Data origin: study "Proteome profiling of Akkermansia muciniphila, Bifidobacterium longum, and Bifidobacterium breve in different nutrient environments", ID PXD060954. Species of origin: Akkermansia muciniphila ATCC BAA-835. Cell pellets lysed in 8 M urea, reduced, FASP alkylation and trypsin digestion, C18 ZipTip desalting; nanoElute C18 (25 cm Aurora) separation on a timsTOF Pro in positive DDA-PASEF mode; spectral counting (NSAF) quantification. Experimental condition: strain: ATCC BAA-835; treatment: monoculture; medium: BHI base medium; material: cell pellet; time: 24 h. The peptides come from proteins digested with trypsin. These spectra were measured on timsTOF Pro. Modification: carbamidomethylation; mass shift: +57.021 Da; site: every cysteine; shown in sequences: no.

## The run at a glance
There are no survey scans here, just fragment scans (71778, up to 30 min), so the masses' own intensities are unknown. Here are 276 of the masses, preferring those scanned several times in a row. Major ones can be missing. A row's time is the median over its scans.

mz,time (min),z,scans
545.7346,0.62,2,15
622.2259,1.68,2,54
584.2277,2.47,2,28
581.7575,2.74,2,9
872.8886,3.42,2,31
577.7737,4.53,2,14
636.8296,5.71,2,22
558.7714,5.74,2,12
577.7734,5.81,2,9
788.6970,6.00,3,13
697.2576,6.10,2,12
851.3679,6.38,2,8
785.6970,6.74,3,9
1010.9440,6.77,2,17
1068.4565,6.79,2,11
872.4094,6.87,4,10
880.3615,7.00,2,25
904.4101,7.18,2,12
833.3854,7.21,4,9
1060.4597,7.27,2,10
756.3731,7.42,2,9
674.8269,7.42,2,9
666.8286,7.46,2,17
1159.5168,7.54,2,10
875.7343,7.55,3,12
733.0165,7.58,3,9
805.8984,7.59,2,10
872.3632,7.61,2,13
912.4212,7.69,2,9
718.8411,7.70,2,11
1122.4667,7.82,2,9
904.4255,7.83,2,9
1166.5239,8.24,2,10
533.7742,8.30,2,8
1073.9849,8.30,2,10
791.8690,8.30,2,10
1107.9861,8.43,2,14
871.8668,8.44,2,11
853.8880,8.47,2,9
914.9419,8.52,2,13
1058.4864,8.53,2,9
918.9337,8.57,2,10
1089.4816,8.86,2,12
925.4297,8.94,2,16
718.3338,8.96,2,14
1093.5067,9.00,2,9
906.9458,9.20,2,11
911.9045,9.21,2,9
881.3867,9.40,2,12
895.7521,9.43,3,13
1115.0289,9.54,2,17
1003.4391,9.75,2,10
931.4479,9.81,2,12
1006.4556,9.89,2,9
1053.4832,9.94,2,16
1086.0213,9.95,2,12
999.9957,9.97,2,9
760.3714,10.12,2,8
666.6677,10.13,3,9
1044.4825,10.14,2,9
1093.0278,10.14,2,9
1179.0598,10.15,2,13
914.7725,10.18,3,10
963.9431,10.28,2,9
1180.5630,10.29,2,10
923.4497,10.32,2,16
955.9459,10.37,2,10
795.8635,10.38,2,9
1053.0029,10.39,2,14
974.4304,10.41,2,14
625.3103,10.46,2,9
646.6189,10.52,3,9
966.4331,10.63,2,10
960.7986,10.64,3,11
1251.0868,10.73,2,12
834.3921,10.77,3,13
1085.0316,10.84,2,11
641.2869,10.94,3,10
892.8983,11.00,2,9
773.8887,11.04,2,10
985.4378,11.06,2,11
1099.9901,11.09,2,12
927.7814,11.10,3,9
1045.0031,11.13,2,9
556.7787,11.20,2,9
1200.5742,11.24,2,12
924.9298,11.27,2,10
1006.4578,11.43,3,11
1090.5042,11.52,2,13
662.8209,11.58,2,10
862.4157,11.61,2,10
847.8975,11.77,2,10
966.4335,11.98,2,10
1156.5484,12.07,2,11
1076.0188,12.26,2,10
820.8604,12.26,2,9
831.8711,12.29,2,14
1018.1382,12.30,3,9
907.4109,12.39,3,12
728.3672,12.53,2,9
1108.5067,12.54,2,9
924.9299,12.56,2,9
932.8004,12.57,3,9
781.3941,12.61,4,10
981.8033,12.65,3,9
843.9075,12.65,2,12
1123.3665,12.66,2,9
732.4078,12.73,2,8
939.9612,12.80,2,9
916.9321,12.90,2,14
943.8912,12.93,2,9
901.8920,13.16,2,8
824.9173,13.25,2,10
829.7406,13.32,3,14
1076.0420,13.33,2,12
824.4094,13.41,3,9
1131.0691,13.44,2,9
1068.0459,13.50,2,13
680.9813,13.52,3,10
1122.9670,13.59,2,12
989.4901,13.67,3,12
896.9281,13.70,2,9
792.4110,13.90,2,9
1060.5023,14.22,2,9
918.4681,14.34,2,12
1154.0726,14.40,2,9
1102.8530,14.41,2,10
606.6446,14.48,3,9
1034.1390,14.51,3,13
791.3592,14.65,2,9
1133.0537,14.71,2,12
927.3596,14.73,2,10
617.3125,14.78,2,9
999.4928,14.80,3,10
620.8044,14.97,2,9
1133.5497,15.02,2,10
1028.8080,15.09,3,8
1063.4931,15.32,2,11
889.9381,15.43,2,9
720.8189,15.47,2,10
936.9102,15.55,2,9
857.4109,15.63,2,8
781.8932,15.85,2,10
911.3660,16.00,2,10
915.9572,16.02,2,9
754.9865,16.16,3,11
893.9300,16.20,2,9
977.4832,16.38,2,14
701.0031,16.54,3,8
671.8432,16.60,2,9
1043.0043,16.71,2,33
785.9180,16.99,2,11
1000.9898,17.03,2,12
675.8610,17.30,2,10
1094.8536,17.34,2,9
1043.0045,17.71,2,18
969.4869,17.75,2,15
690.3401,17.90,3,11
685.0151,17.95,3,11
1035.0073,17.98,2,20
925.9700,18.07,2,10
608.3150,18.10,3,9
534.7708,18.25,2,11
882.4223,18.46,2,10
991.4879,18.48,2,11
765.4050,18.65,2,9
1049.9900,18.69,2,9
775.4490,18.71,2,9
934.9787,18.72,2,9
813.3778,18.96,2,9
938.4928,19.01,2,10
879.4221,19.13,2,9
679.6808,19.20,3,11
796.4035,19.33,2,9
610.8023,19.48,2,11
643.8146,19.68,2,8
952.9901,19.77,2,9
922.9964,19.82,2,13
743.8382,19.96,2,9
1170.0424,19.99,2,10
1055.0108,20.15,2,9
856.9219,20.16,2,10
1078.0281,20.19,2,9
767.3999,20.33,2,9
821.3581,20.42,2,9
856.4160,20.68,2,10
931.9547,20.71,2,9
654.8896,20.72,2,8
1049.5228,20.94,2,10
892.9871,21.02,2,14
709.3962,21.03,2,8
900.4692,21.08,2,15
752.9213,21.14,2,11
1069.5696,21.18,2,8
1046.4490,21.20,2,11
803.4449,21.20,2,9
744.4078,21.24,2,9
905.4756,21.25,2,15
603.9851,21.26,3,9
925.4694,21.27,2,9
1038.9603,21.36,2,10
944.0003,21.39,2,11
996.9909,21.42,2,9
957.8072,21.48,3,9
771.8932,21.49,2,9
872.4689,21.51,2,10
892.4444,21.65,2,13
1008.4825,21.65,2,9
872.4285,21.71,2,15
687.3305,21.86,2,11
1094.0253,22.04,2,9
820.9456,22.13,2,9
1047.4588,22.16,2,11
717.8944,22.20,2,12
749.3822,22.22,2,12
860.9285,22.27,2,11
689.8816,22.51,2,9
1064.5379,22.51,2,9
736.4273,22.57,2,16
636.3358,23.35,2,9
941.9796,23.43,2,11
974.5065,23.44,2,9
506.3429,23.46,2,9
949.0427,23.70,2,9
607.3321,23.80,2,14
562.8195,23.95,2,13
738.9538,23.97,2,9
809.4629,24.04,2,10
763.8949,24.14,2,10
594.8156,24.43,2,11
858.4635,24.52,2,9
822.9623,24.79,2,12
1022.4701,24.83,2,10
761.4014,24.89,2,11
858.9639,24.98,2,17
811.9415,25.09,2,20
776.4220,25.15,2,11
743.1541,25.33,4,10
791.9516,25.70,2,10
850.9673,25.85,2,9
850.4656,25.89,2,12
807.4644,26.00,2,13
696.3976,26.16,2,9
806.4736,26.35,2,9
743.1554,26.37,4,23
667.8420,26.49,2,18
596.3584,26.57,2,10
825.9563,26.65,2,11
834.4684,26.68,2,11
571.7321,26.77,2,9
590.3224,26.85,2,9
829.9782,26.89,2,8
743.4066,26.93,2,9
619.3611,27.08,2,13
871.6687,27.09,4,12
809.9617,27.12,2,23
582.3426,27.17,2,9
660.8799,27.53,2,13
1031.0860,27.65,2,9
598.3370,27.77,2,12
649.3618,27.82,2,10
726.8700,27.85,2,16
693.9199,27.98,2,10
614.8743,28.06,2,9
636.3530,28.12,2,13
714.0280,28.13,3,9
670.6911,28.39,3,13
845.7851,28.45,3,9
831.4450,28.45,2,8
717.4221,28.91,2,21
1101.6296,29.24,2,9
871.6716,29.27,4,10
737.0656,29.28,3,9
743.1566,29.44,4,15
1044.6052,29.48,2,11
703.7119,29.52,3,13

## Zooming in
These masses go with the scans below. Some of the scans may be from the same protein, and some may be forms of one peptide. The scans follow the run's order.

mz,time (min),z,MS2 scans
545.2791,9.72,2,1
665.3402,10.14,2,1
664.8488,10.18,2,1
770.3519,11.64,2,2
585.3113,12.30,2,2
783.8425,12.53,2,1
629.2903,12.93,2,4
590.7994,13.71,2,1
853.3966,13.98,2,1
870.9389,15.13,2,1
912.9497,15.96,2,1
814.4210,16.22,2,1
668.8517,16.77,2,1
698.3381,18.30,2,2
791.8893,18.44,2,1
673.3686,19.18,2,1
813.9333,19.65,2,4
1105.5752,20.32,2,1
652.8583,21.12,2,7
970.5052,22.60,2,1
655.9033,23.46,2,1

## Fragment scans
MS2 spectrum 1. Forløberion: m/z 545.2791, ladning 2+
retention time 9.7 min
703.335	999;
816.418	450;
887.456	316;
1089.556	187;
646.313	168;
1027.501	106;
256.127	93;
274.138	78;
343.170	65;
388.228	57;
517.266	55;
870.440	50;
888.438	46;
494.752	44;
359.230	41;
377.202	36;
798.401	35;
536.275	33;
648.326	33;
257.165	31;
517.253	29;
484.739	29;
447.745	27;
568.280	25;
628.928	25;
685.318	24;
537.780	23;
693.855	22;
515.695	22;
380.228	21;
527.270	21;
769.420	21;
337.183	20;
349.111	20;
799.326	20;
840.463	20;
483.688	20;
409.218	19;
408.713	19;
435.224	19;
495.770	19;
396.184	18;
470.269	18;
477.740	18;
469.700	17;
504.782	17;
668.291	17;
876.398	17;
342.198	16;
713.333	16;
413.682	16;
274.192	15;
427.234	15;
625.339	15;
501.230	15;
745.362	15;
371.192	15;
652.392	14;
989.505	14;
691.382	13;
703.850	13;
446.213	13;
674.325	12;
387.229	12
Call: TTALGEENVR
Probability correct: 99%
Source protein: YD repeat protein (Amuc_0036, B2UL94)
Assignments:
274.192: y2+ +VR
388.228: y3+ +N
517.266: y4+ +E
646.313: y5+ +E
703.335: y6+ +G
816.418: y7+ +L
408.713: y7++
887.456: y8+ +A
494.752: y9++ +T
274.138: b3+ +TTA
387.229: b4+ +L
257.165: y2-NH3+
685.318: y6-H2O+
343.170: y6-H2O++
798.401: y7-H2O+
870.440: y8-NH3+
435.224: y8-H2O++
256.127: b3-H2O+
359.230: a4+
536.275: prec-H2O++
1089.556: prec+
371.192: ALGE internal
409.218: y7++ iso1

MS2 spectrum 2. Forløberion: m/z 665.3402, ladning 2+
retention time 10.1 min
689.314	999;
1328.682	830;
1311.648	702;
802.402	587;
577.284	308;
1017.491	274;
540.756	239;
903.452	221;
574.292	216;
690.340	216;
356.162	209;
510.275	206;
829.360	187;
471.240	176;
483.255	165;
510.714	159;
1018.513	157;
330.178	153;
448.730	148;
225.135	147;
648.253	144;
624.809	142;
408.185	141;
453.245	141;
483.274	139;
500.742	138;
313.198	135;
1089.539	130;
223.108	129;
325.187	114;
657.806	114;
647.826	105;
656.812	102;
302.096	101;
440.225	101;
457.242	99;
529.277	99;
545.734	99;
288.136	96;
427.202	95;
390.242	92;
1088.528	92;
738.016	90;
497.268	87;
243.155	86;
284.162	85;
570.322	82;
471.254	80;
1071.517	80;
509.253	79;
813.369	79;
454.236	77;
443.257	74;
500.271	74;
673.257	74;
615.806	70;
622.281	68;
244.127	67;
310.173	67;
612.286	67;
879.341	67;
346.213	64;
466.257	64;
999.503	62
Call: VAAANTLN[Deamidated]GENVR
Probability correct: 99%
Source protein: YD repeat protein (Amuc_0036, B2UL94)
Assignments:
574.292: y5+
689.314: y6+ +N[Deamidated]
802.402: y7+ +L
903.452: y8+ +T
1017.491: y9+ +N
509.253: y9++
1088.528: y10+ +A
615.806: y12++ +AA
302.096: N[Deamidated]GE internal

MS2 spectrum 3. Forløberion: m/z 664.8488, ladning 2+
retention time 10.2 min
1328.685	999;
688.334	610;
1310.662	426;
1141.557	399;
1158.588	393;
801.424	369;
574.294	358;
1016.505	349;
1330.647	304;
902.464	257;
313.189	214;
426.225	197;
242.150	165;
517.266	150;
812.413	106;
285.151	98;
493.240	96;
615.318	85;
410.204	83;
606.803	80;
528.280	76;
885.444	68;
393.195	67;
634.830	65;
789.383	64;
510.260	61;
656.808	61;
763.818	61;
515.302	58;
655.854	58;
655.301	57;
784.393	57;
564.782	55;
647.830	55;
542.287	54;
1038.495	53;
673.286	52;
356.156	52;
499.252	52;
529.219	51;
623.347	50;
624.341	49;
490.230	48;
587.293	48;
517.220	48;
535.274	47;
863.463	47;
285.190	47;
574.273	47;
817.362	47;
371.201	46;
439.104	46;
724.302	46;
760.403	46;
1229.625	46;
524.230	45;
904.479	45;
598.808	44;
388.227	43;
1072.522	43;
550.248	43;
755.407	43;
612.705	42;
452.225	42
Compared with scan 2, the neutral mass is about 0.98 Da lighter. The peaks in common include scan 2's y5+. Shifted by that mass, divided by the ion's charge: scan 2's y6+ to 688.334, y7+ to 801.424, y8+ to 902.464, y9+ to 1016.505, y12++ to 615.318.
Call: VAAANTLNGENVR
Probability correct: 99%
Source protein: YD repeat protein (Amuc_0036, B2UL94)
Assignments:
388.227: y3+ +NVR
517.266: y4+ +E
574.294: y5+ +G
688.334: y6+ +N
801.424: y7+ +L
902.464: y8+ +T
1016.505: y9+ +N
1158.588: y11+ +AA
1229.625: y12+ +A
615.318: y12++
242.150: b3+ +VAA
313.189: b4+ +A
528.280: b6+ +NT
755.407: b8+ +LN
812.413: b9+ +G
371.201: y3-NH3+
499.252: y4-H2O+
784.393: y7-NH3+
885.444: y8-NH3+
535.274: y10-H2O++
1141.557: y11-NH3+
606.803: y12-NH3++
410.204: b5-NH3+
510.260: b6-H2O+
623.347: b7-H2O+
624.341: b7-NH3+
1038.495: b11-NH3+
285.190: a4+
655.854: prec-H2O++
1328.685: prec+

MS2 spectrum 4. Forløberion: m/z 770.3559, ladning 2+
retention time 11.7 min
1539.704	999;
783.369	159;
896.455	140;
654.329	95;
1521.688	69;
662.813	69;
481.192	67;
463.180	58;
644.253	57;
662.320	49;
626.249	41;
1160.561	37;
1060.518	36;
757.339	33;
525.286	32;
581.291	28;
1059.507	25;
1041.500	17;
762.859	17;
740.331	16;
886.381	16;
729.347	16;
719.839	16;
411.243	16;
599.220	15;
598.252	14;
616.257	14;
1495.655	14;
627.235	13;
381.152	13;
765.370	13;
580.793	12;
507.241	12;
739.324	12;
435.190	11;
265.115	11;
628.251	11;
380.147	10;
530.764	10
Call: TDYTYIEENHVR
Probability correct: 99%
Source protein: YD repeat protein (Amuc_0036, B2UL94)
Assignments:
411.243: y3+ +HVR
525.286: y4+ +N
654.329: y5+ +E
783.369: y6+ +E
896.455: y7+ +I
1059.507: y8+ +Y
1160.561: y9+ +T
580.793: y9++
662.320: y10++ +Y
719.839: y11++ +D
380.147: b3+ +TDY
481.192: b4+ +T
644.253: b5+ +Y
757.339: b6+ +I
886.381: b7+ +E
765.370: y6-H2O+
1041.500: y8-H2O+
463.180: b4-H2O+
626.249: b5-H2O+
739.324: b6-H2O+
616.257: a5+
729.347: a6+
1539.704: prec+
381.152: ENH internal
507.241: TYIE internal

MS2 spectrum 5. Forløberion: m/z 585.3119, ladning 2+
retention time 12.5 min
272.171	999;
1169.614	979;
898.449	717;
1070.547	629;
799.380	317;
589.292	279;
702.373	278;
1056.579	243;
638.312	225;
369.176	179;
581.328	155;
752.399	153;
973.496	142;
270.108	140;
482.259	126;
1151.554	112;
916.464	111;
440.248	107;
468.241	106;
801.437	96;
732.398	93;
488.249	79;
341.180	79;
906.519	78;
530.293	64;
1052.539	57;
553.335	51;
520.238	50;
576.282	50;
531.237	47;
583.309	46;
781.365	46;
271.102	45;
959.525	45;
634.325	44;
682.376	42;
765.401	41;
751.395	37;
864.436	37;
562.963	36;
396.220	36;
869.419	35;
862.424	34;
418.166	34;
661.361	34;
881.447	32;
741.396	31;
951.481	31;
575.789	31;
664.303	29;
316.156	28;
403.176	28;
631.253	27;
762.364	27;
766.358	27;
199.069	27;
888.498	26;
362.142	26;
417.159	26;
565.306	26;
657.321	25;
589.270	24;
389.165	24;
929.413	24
Call: VPGDVITTDPR
Probability correct: 99%
Source protein: YD repeat protein (Amuc_0036, B2UL94)
Assignments:
272.171: y2+ +PR
488.249: y4+ +TD
589.292: y5+ +T
702.373: y6+ +I
801.437: y7+ +V
916.464: y8+ +D
973.496: y9+ +G
1070.547: y10+ +P
369.176: b4+
468.241: b5+ +V
581.328: b6+ +I
682.376: b7+ +T
898.449: b9+ +TD
1052.539: y10-H2O+
765.401: b8-H2O+
341.180: a4+
440.248: a5+
553.335: a6+
1169.614: prec+
270.108: PGD internal
482.259: PGDVI internal
583.309: PGDVIT internal
Probably co-isolated: DTAELSSSMVK, 2+, precursor 584.28. Ions: b4+ 417.159, y6+ 638.312, y7+ 751.395, y9+ 951.481

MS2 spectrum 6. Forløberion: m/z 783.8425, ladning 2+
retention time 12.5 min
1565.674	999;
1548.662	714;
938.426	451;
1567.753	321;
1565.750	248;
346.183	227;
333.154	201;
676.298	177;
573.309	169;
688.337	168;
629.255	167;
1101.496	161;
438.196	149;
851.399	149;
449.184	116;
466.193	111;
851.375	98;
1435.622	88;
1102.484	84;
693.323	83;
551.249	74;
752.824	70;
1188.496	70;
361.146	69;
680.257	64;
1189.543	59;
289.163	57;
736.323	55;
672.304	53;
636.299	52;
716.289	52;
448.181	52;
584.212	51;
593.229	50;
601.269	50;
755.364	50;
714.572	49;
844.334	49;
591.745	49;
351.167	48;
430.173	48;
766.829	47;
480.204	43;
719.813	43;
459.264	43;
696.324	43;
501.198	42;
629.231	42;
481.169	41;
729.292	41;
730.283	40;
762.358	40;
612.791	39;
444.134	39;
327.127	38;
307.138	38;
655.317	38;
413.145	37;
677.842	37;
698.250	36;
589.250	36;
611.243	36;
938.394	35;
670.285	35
Call: GGTYSYSYDNIGNR
Probability correct: 99%
Source protein: YD repeat protein (Amuc_0036, B2UL94)
Assignments:
289.163: y2+ +NR
346.183: y3+ +G
459.264: y4+ +I
573.309: y5+ +N
688.337: y6+ +D
851.399: y7+ +Y
938.426: y8+ +S
1101.496: y9+ +Y
551.249: y9++
676.298: y11++ +YS
466.193: b5+
629.255: b6+ +Y
716.289: b7+ +S
1435.622: y12-NH3+
361.146: b4-H2O+
448.181: b5-H2O+
611.243: b6-H2O+
438.196: a5+
501.198: YSYS internal

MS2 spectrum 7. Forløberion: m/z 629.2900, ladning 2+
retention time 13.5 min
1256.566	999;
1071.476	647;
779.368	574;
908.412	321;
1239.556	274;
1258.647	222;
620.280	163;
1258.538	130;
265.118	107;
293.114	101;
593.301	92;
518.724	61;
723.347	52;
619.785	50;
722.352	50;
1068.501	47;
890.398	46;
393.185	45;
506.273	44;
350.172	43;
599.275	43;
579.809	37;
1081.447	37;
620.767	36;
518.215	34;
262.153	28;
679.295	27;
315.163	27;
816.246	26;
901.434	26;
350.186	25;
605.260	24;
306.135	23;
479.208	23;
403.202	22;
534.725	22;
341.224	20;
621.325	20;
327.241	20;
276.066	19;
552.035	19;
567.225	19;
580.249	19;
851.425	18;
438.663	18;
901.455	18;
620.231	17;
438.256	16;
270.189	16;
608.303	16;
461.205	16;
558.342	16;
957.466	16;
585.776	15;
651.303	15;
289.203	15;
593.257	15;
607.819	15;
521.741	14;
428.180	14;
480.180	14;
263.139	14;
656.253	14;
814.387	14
Call: SVYEGESLMSR
Probability correct: 99%
Source protein: YD repeat protein (Amuc_0036, B2UL94)
Assignments:
262.153: y2+ +SR
393.185: y3+ +M
506.273: y4+ +L
593.301: y5+ +S
722.352: y6+ +E
779.368: y7+ +G
908.412: y8+ +E
1071.476: y9+ +Y
585.776: y10++ +V
350.172: b3+ +SVY
479.208: b4+ +E
890.398: y8-H2O+
461.205: b4-H2O+
518.215: b5-H2O+
620.280: prec-H2O++
620.767: prec-NH3++
263.139: VY internal
265.118: YE-CO internal
293.114: YE internal

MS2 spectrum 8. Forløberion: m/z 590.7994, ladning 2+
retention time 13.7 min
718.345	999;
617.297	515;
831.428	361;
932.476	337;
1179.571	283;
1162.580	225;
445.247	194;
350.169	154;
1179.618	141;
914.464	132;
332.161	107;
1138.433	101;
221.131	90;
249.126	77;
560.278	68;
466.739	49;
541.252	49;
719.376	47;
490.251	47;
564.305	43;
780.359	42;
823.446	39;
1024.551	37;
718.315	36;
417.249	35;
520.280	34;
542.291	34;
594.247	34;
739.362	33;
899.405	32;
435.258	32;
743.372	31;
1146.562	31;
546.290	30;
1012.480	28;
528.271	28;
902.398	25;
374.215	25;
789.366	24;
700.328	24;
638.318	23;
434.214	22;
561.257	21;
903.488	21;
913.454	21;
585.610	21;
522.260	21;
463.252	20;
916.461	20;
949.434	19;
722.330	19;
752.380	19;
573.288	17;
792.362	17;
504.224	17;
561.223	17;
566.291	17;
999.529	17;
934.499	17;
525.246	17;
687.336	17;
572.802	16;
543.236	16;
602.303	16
Call: TFTITGDAAAGR
Probability correct: 99%
Source protein: YD repeat protein (Amuc_0036, B2UL94)
Assignments:
374.215: y4+
445.247: y5+ +A
560.278: y6+ +D
617.297: y7+ +G
718.345: y8+ +T
831.428: y9+ +I
932.476: y10+ +T
466.739: y10++
249.126: b2+ +TF
350.169: b3+ +T
463.252: b4+ +I
564.305: b5+ +T
700.328: y8-H2O+
914.464: y10-H2O+
332.161: b3-H2O+
546.290: b5-H2O+
789.366: b8-H2O+
221.131: a2+
435.258: a4+

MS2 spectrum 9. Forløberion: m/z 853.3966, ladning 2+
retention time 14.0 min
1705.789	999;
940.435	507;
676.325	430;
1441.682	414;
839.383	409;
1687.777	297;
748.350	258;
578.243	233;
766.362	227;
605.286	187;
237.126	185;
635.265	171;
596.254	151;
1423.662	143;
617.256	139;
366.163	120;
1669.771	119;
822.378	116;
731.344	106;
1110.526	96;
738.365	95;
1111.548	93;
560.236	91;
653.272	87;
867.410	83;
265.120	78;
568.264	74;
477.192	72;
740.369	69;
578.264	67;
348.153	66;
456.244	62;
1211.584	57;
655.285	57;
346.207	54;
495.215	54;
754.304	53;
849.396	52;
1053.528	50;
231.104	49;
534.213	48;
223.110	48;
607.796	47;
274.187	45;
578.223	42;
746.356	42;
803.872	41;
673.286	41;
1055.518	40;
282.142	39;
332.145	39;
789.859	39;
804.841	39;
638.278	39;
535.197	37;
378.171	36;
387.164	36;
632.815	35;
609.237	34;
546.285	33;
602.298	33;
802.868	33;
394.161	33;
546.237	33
Call: TYTETGITYADTDVR
Probability correct: 99%
Source protein: YD repeat protein (Amuc_0036, B2UL94)
Assignments:
274.187: y2+ +VR
605.286: y5+ +DTD
676.325: y6+ +A
839.383: y7+ +Y
940.435: y8+ +T
1053.528: y9+ +I
1110.526: y10+ +G
1211.584: y11+ +T
1441.682: y13+ +TE
802.868: y14++ +Y
265.120: b2+ +TY
366.163: b3+ +T
495.215: b4+ +E
596.254: b5+ +T
653.272: b6+ +G
766.362: b7+ +I
867.410: b8+ +T
822.378: y7-NH3+
1423.662: y13-H2O+
348.153: b3-H2O+
477.192: b4-H2O+
578.243: b5-H2O+
635.265: b6-H2O+
748.350: b7-H2O+
849.396: b8-H2O+
237.126: a2+
738.365: a7+
1705.789: prec+
332.145: TET internal
394.161: YTE internal

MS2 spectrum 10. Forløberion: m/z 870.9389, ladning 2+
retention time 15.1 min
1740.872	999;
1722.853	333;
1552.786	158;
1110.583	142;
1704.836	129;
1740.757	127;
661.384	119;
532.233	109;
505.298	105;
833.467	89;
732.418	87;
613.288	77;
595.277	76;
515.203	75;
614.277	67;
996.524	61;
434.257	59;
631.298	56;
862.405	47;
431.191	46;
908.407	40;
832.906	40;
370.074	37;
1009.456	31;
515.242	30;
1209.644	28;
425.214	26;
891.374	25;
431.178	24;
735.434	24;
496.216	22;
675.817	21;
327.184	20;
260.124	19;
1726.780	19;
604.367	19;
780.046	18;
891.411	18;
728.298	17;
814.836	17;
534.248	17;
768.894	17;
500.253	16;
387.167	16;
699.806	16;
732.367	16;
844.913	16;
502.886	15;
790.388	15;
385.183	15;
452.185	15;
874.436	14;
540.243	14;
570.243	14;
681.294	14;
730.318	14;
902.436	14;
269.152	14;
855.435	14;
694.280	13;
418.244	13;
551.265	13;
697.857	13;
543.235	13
Call: STAGNTVNYTAGVASSLK
Probability correct: 99%
Source protein: YD repeat protein (Amuc_0036, B2UL94)
Assignments:
434.257: y4+
505.298: y5+ +A
604.367: y6+ +V
661.384: y7+ +G
732.418: y8+ +A
833.467: y9+ +T
996.524: y10+ +Y
1110.583: y11+ +N
1209.644: y12+ +V
1552.786: y16+
260.124: b3+ +STA
431.191: b5+ +GN
532.233: b6+ +T
631.298: b7+ +V
908.407: b9+ +NY
1009.456: b10+ +T
732.367: y15-H2O++
515.203: b6-NH3+
613.288: b7-H2O+
614.277: b7-NH3+
891.374: b9-NH3+
1740.872: prec+

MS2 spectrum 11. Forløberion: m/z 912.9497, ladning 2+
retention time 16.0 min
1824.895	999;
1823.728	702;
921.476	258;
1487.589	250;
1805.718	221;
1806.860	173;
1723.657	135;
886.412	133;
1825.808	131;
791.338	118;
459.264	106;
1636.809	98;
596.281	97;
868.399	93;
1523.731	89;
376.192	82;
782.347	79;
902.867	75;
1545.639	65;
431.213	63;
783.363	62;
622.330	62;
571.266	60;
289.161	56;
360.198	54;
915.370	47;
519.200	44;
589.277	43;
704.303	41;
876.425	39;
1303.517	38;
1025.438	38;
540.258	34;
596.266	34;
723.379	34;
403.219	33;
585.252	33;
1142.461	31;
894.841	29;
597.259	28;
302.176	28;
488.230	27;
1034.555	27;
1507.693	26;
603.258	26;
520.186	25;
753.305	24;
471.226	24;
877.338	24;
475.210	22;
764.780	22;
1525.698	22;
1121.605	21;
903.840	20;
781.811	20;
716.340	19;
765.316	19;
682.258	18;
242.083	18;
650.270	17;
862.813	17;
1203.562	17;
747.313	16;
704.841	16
Call: TSLEGTDSLPTTYVANR
Probability correct: 99%
Source protein: YD repeat protein (Amuc_0036, B2UL94)
Assignments:
289.161: y2+ +NR
360.198: y3+ +A
459.264: y4+ +V
622.330: y5+ +Y
723.379: y6+ +T
921.476: y8+ +PT
1034.555: y9+ +L
1121.605: y10+ +S
1523.731: y14+
1636.809: y15+ +L
302.176: b3+ +TSL
431.213: b4+ +E
488.230: b5+ +G
589.277: b6+ +T
704.303: b7+ +D
791.338: b8+ +S
1203.562: b12+
571.266: b6-H2O+
886.412: b9-H2O+
403.219: a4+
1824.895: prec+

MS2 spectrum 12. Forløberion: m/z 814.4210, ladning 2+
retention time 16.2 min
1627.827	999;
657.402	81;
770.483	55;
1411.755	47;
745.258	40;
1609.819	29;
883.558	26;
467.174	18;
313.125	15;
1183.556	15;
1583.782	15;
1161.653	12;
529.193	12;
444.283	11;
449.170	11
Call: TDYSYDILGRPVTK
Probability correct: 90%
Source protein: YD repeat protein (Amuc_0036, B2UL94)
Assignments:
444.283: y4+
657.402: y6+ +GR
770.483: y7+ +L
883.558: y8+ +I
1161.653: y10+ +YD
1411.755: y12+ +YS
467.174: b4+
745.258: b6+ +YD
449.170: b4-H2O+
1627.827: prec+
529.193: DYSY internal

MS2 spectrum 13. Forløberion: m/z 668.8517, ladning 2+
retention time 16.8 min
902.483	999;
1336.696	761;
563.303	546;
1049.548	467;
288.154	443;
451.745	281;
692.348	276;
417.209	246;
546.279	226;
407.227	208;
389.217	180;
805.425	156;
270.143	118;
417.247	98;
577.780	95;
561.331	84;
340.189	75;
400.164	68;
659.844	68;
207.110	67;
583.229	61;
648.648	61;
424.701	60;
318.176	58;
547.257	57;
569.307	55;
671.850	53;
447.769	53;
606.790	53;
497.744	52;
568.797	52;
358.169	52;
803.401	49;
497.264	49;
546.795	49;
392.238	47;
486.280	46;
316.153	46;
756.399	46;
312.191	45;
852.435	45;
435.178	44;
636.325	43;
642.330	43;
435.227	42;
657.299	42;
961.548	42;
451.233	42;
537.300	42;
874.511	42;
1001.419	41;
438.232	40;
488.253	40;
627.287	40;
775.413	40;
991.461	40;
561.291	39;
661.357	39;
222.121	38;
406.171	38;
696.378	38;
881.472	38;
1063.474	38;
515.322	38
Call: SLSFPIEPGPHR
Probability correct: 99%
Source protein: YD repeat protein (Amuc_0036, B2UL94)
Assignments:
563.303: y5+
692.348: y6+ +E
805.425: y7+ +I
902.483: y8+ +P
451.745: y8++
1049.548: y9+ +F
568.797: y10++ +S
288.154: b3+ +SLS
435.227: b4+ +F
546.279: y5-NH3+
270.143: b3-H2O+
417.209: b4-H2O+
756.399: b7-H2O+
407.227: a4+
659.844: prec-H2O++
1336.696: prec+
340.189: PIE internal

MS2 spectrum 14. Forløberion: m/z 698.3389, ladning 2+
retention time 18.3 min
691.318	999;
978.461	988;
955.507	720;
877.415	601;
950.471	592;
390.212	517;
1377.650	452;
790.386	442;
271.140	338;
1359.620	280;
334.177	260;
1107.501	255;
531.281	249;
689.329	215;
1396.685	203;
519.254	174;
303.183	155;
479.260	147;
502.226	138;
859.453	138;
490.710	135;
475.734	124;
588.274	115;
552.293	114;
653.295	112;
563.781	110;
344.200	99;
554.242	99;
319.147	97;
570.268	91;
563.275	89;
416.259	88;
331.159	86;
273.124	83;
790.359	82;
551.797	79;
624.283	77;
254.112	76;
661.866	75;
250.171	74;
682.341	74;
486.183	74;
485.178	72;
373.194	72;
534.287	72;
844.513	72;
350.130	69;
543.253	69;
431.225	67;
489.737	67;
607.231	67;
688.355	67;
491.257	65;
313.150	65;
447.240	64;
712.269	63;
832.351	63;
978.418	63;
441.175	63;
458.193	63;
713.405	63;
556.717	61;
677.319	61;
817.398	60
Call: GNVFTSVCDIAGR
Probability correct: 99%
Source protein: YD repeat protein (Amuc_0036, B2UL94)
Assignments:
303.183: y3+ +AGR
416.259: y4+ +I
531.281: y5+ +D
691.318: y6+ +C
790.386: y7+ +V
877.415: y8+ +S
978.461: y9+ +T
489.737: y9++
563.275: y10++ +F
271.140: b3+ +GNV
519.254: b5+ +FT
254.112: b3-NH3+
502.226: b5-NH3+
588.274: b6-H2O+
491.257: a5+
689.329: prec-H2O++
563.781: y10++ iso1

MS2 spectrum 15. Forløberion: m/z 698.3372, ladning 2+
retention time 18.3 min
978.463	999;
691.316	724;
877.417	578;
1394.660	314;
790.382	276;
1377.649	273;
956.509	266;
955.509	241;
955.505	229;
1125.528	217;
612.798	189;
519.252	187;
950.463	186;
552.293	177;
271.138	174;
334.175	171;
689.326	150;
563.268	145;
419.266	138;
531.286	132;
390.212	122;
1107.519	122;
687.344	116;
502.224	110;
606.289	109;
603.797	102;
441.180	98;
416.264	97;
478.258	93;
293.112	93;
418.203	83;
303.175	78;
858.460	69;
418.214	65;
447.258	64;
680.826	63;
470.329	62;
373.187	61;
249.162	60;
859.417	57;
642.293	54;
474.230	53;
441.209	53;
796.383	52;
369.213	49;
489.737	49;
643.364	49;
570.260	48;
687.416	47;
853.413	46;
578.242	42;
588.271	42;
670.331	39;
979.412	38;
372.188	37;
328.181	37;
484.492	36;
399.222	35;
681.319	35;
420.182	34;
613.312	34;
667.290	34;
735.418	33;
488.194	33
Same precursor as scan 14 and at about the same time. Shared peaks include scan 14's y4+, y5+, y6+, y7+, y8+, y9+, y9++ and y10++.
Call: GNVFTSVCDIAGR
Probability correct: 99%
Source protein: YD repeat protein (Amuc_0036, B2UL94)
Assignments:
303.175: y3+ +AGR
416.264: y4+ +I
531.286: y5+ +D
691.316: y6+ +C
790.382: y7+ +V
877.417: y8+ +S
978.463: y9+ +T
489.737: y9++
1125.528: y10+ +F
563.268: y10++
612.798: y11++ +V
271.138: b3+ +GNV
418.203: b4+ +F
519.252: b5+ +T
606.289: b6+ +S
859.417: y8-H2O+
1107.519: y10-H2O+
603.797: y11-H2O++
502.224: b5-NH3+
588.271: b6-H2O+
687.344: b7-H2O+
390.212: a4+
689.326: prec-H2O++

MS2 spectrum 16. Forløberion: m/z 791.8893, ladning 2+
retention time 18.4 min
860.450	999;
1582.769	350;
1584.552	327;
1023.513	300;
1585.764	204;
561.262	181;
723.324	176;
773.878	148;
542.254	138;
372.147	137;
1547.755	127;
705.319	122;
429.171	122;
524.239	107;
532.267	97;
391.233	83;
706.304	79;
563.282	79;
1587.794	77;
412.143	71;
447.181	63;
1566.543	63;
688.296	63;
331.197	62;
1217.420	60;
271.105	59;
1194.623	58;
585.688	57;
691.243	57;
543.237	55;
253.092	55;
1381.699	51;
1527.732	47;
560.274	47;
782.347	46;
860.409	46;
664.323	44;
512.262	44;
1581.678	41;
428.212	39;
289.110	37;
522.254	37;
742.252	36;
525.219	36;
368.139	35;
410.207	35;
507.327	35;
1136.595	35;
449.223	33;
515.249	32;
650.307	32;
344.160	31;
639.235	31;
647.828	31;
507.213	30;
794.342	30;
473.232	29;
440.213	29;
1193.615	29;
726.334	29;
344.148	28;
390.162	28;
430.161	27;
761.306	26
Call: NSSTGLYPVTGDPFK
Probability correct: 99%
Source protein: YD repeat protein (Amuc_0036, B2UL94)
Assignments:
391.233: y3+ +PFK
563.282: y5+ +GD
664.323: y6+ +T
860.450: y8+ +PV
1023.513: y9+ +Y
512.262: y9++
1136.595: y10+ +L
1193.615: y11+ +G
647.828: y12++ +T
1381.699: y13+ +S
289.110: b3+ +NSS
390.162: b4+ +T
447.181: b5+ +G
560.274: b6+ +L
723.324: b7+ +Y
271.105: b3-H2O+
372.147: b4-H2O+
429.171: b5-H2O+
430.161: b5-NH3+
542.254: b6-H2O+
543.237: b6-NH3+
705.319: b7-H2O+
706.304: b7-NH3+
1582.769: prec+

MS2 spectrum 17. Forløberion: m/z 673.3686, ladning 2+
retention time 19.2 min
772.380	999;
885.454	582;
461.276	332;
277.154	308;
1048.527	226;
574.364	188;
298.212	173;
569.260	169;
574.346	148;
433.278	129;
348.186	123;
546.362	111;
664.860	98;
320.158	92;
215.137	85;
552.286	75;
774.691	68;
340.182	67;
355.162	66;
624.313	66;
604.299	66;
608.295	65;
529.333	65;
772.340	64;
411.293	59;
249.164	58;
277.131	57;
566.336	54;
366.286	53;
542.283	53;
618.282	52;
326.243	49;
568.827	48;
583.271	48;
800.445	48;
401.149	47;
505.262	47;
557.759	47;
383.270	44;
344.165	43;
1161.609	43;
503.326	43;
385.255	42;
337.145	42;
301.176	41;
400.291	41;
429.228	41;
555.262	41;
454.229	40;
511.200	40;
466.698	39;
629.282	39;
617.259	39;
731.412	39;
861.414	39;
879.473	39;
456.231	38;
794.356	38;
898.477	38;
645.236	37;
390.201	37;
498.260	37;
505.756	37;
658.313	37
Call: IALYLPEQVDGK
Probability correct: 90%
Source protein: YD repeat protein (Amuc_0036, B2UL94)
Assignments:
772.380: y7+
885.454: y8+ +L
1048.527: y9+ +Y
1161.609: y10+ +L
298.212: b3+ +IAL
461.276: b4+ +Y
574.364: b5+ +L
800.445: b7+ +PE
658.313: y6-NH3+
433.278: a4+
546.362: a5+
664.860: prec-NH3++
277.154: LY internal
355.162: PEQ internal
454.229: PEQV internal

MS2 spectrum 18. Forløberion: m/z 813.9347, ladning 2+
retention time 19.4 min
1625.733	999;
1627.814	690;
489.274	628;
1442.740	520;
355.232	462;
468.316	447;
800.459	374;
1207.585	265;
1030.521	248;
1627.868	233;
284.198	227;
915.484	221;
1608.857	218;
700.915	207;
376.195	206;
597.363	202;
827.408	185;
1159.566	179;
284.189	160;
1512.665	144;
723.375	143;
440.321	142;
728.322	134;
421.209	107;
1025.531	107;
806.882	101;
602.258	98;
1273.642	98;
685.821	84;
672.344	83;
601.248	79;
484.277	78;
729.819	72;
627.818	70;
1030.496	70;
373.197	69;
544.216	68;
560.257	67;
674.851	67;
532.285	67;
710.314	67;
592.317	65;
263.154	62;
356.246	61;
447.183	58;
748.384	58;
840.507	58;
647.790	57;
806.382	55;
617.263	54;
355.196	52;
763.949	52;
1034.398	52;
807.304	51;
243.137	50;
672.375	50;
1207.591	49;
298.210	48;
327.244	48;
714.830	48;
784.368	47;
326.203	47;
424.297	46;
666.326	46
Call: AIVALEDDPTILNSR
Probability correct: 99%
Source protein: YD repeat protein (Amuc_0036, B2UL94)
Assignments:
376.195: y3+ +NSR
489.274: y4+ +L
800.459: y7+ +PTI
915.484: y8+ +D
1030.521: y9+ +D
1159.566: y10+ +E
672.344: y12++ +AL
1442.740: y13+ +V
284.198: b3+ +AIV
355.232: b4+ +A
468.316: b5+ +L
597.363: b6+ +E
827.408: b8+ +DD
1025.531: b10+ +PT
627.818: y11-H2O++
440.321: a5+

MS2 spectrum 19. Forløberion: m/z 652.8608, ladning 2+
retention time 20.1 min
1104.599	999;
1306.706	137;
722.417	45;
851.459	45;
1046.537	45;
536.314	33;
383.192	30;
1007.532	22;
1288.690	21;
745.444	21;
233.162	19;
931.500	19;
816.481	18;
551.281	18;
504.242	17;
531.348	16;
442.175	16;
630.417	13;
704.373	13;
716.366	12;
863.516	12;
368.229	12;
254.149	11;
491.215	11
Call: TVPGVESVFLTR
Probability correct: 90%
Source protein: YD repeat protein (Amuc_0036, B2UL94)
Assignments:
536.314: y4+
722.417: y6+ +SV
851.459: y7+ +E
1104.599: y10+ +PGV
254.149: VPG internal
383.192: PGVE internal
Probably co-isolated: FLDDADVALSLK, 2+, precursor 653.85. Ions: b4+ 491.215, y5+ 531.348, y6+ 630.417, y7+ 745.444, y8+ 816.481, y9+ 931.500, y10+ 1046.537

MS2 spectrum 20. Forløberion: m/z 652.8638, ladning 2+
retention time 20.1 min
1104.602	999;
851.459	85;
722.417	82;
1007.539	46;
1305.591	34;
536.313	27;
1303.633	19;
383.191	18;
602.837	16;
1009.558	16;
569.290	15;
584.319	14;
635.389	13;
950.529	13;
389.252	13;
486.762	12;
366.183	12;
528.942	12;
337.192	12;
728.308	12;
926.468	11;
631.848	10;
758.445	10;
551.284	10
The same precursor as scan 19 and at about the same time. Recurring here: that scan's y4+, y6+, y7+ and y10+.
Call: TVPGVESVFLTR
Probability correct: 99%
Source protein: YD repeat protein (Amuc_0036, B2UL94)
Assignments:
389.252: y3+ +LTR
536.313: y4+ +F
635.389: y5+ +V
722.417: y6+ +S
851.459: y7+ +E
950.529: y8+ +V
1007.539: y9+ +G
1104.602: y10+ +P
337.192: b4-H2O+
383.191: PGVE internal
569.290: PGVESV internal

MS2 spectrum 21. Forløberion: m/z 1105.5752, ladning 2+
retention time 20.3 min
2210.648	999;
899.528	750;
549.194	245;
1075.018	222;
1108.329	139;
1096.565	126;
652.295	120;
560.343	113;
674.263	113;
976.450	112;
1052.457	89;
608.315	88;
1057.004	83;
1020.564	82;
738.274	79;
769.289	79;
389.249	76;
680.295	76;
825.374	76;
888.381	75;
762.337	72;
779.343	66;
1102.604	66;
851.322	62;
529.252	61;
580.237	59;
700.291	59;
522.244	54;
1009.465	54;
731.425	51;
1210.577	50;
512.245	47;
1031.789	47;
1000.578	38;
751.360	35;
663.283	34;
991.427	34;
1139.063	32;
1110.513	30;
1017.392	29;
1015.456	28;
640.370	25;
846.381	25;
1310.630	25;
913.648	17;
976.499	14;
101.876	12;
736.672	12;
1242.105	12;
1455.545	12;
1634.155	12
Call: SYSGDGLVETVTTPAGATLITR as its M+1 isotope
Probability correct: 70%
Not ruled out: anything else 30%
Source protein: YD repeat protein (Amuc_0036, B2UL94), if the peptide is right
Assignments:
389.249: y3+ +ITR
899.528: y9+
1000.578: y10+ +T
680.295: b7+
779.343: b8+ +V
1009.465: b10+ +ET
1310.630: b13+ +VTT
549.194: b6-H2O+
991.427: b10-H2O+
652.295: a7+
751.360: a8+
1096.565: prec-NH3++

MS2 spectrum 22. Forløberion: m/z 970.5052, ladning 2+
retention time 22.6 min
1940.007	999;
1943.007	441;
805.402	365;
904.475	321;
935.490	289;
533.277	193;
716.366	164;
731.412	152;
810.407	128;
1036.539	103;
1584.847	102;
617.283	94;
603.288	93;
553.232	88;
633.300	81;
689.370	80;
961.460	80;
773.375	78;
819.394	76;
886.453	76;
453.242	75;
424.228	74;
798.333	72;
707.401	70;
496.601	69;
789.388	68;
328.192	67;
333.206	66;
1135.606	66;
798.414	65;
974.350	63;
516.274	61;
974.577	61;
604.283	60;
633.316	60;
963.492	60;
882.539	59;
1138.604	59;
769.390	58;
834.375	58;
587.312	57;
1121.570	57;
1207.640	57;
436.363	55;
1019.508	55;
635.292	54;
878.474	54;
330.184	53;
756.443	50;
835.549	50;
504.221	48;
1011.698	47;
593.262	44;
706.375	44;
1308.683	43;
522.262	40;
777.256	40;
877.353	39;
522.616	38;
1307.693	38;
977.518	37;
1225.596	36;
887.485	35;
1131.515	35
Call: IVDGFTTAVTGFDGATVLR
Probability correct: 90%
Source protein: YD repeat protein (Amuc_0036, B2UL94)
Assignments:
731.412: y7+
878.474: y8+ +F
935.490: y9+ +G
1036.539: y10+ +T
1135.606: y11+ +V
1307.693: y13+ +TA
328.192: b3+ +IVD
633.316: b6+ +GFT
805.402: b8+ +TA
904.475: b9+ +V
1019.508: y10-NH3+
769.390: y15-H2O++
798.414: y16-NH3++
716.366: b7-H2O+
886.453: b9-H2O+
1940.007: prec+

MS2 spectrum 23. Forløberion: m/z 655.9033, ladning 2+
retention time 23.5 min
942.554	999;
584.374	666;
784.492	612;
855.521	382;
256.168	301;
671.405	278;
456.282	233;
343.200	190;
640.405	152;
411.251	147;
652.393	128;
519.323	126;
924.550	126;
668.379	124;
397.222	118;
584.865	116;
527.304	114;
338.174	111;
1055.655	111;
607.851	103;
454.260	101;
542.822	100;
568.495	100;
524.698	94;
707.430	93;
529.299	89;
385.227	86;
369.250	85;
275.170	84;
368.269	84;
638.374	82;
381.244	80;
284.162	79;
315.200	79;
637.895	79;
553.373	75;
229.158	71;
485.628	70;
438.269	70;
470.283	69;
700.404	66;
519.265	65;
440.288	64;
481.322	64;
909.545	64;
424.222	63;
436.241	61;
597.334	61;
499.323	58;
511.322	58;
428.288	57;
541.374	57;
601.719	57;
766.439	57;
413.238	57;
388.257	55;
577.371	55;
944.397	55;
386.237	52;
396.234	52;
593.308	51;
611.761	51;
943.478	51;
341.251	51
Call: AALLSALSPVLAGK
Probability correct: 99%
Source protein: YD repeat protein (Amuc_0036, B2UL94)
Assignments:
275.170: y3+ +AGK
388.257: y4+ +L
584.374: y6+ +PV
671.405: y7+ +S
784.492: y8+ +L
855.521: y9+ +A
942.554: y10+ +S
1055.655: y11+ +L
584.865: y12++ +L
256.168: b3+ +AAL
369.250: b4+ +L
456.282: b5+ +S
640.405: b7+ +AL
924.550: y10-H2O+
519.323: y11-H2O++
438.269: b5-H2O+
428.288: a5+
284.162: SPV internal

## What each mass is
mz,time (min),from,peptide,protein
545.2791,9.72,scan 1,TTALGEENVR,YD repeat protein (B2UL94)
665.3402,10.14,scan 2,VAAANTLN[Deamidated]GENVR,YD repeat protein (B2UL94)
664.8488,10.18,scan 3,VAAANTLNGENVR,YD repeat protein (B2UL94)
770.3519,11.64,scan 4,TDYTYIEENHVR,YD repeat protein (B2UL94)
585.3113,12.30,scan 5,VPGDVITTDPR,YD repeat protein (B2UL94)
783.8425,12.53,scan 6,GGTYSYSYDNIGNR,YD repeat protein (B2UL94)
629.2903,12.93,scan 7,SVYEGESLMSR,YD repeat protein (B2UL94)
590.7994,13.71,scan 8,TFTITGDAAAGR,YD repeat protein (B2UL94)
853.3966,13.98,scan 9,TYTETGITYADTDVR,YD repeat protein (B2UL94)
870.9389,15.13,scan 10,STAGNTVNYTAGVASSLK,YD repeat protein (B2UL94)
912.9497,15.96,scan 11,TSLEGTDSLPTTYVANR,YD repeat protein (B2UL94)
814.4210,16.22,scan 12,TDYSYDILGRPVTK,YD repeat protein (B2UL94)
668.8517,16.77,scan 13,SLSFPIEPGPHR,YD repeat protein (B2UL94)
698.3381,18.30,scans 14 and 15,GNVFTSVCDIAGR,YD repeat protein (B2UL94)
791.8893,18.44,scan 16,NSSTGLYPVTGDPFK,YD repeat protein (B2UL94)
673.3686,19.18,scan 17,IALYLPEQVDGK,YD repeat protein (B2UL94)
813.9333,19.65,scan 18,AIVALEDDPTILNSR,YD repeat protein (B2UL94)
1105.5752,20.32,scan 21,SYSGDGLVETVTTPAGATLITR as its M+1 isotope (uncertain),"YD repeat protein (B2UL94), if the peptide is right"
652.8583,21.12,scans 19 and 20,TVPGVESVFLTR,YD repeat protein (B2UL94)
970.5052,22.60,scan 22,IVDGFTTAVTGFDGATVLR,YD repeat protein (B2UL94)
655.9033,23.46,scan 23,AALLSALSPVLAGK,YD repeat protein (B2UL94)

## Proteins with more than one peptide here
- Scans 1, 2, 3, 4, 5, 6, 7, 8, 9, 10, 11, 12, 13, 14, 15, 16, 17, 18, 19, 20, 22 and 23: 19 peptides of YD repeat protein (Amuc_0036, B2UL94). These scans cover residues 92-103, 357-374, 429-467, 640-651, 657-666, 963-975, 1009-1023, 1059-1072, 1100-1130, 1133-1160, 1233-1243, 1459-1472, 1503-1516, 1518-1534 and 1603-1613 of its 1957 residues. Scan 21 may belong here too.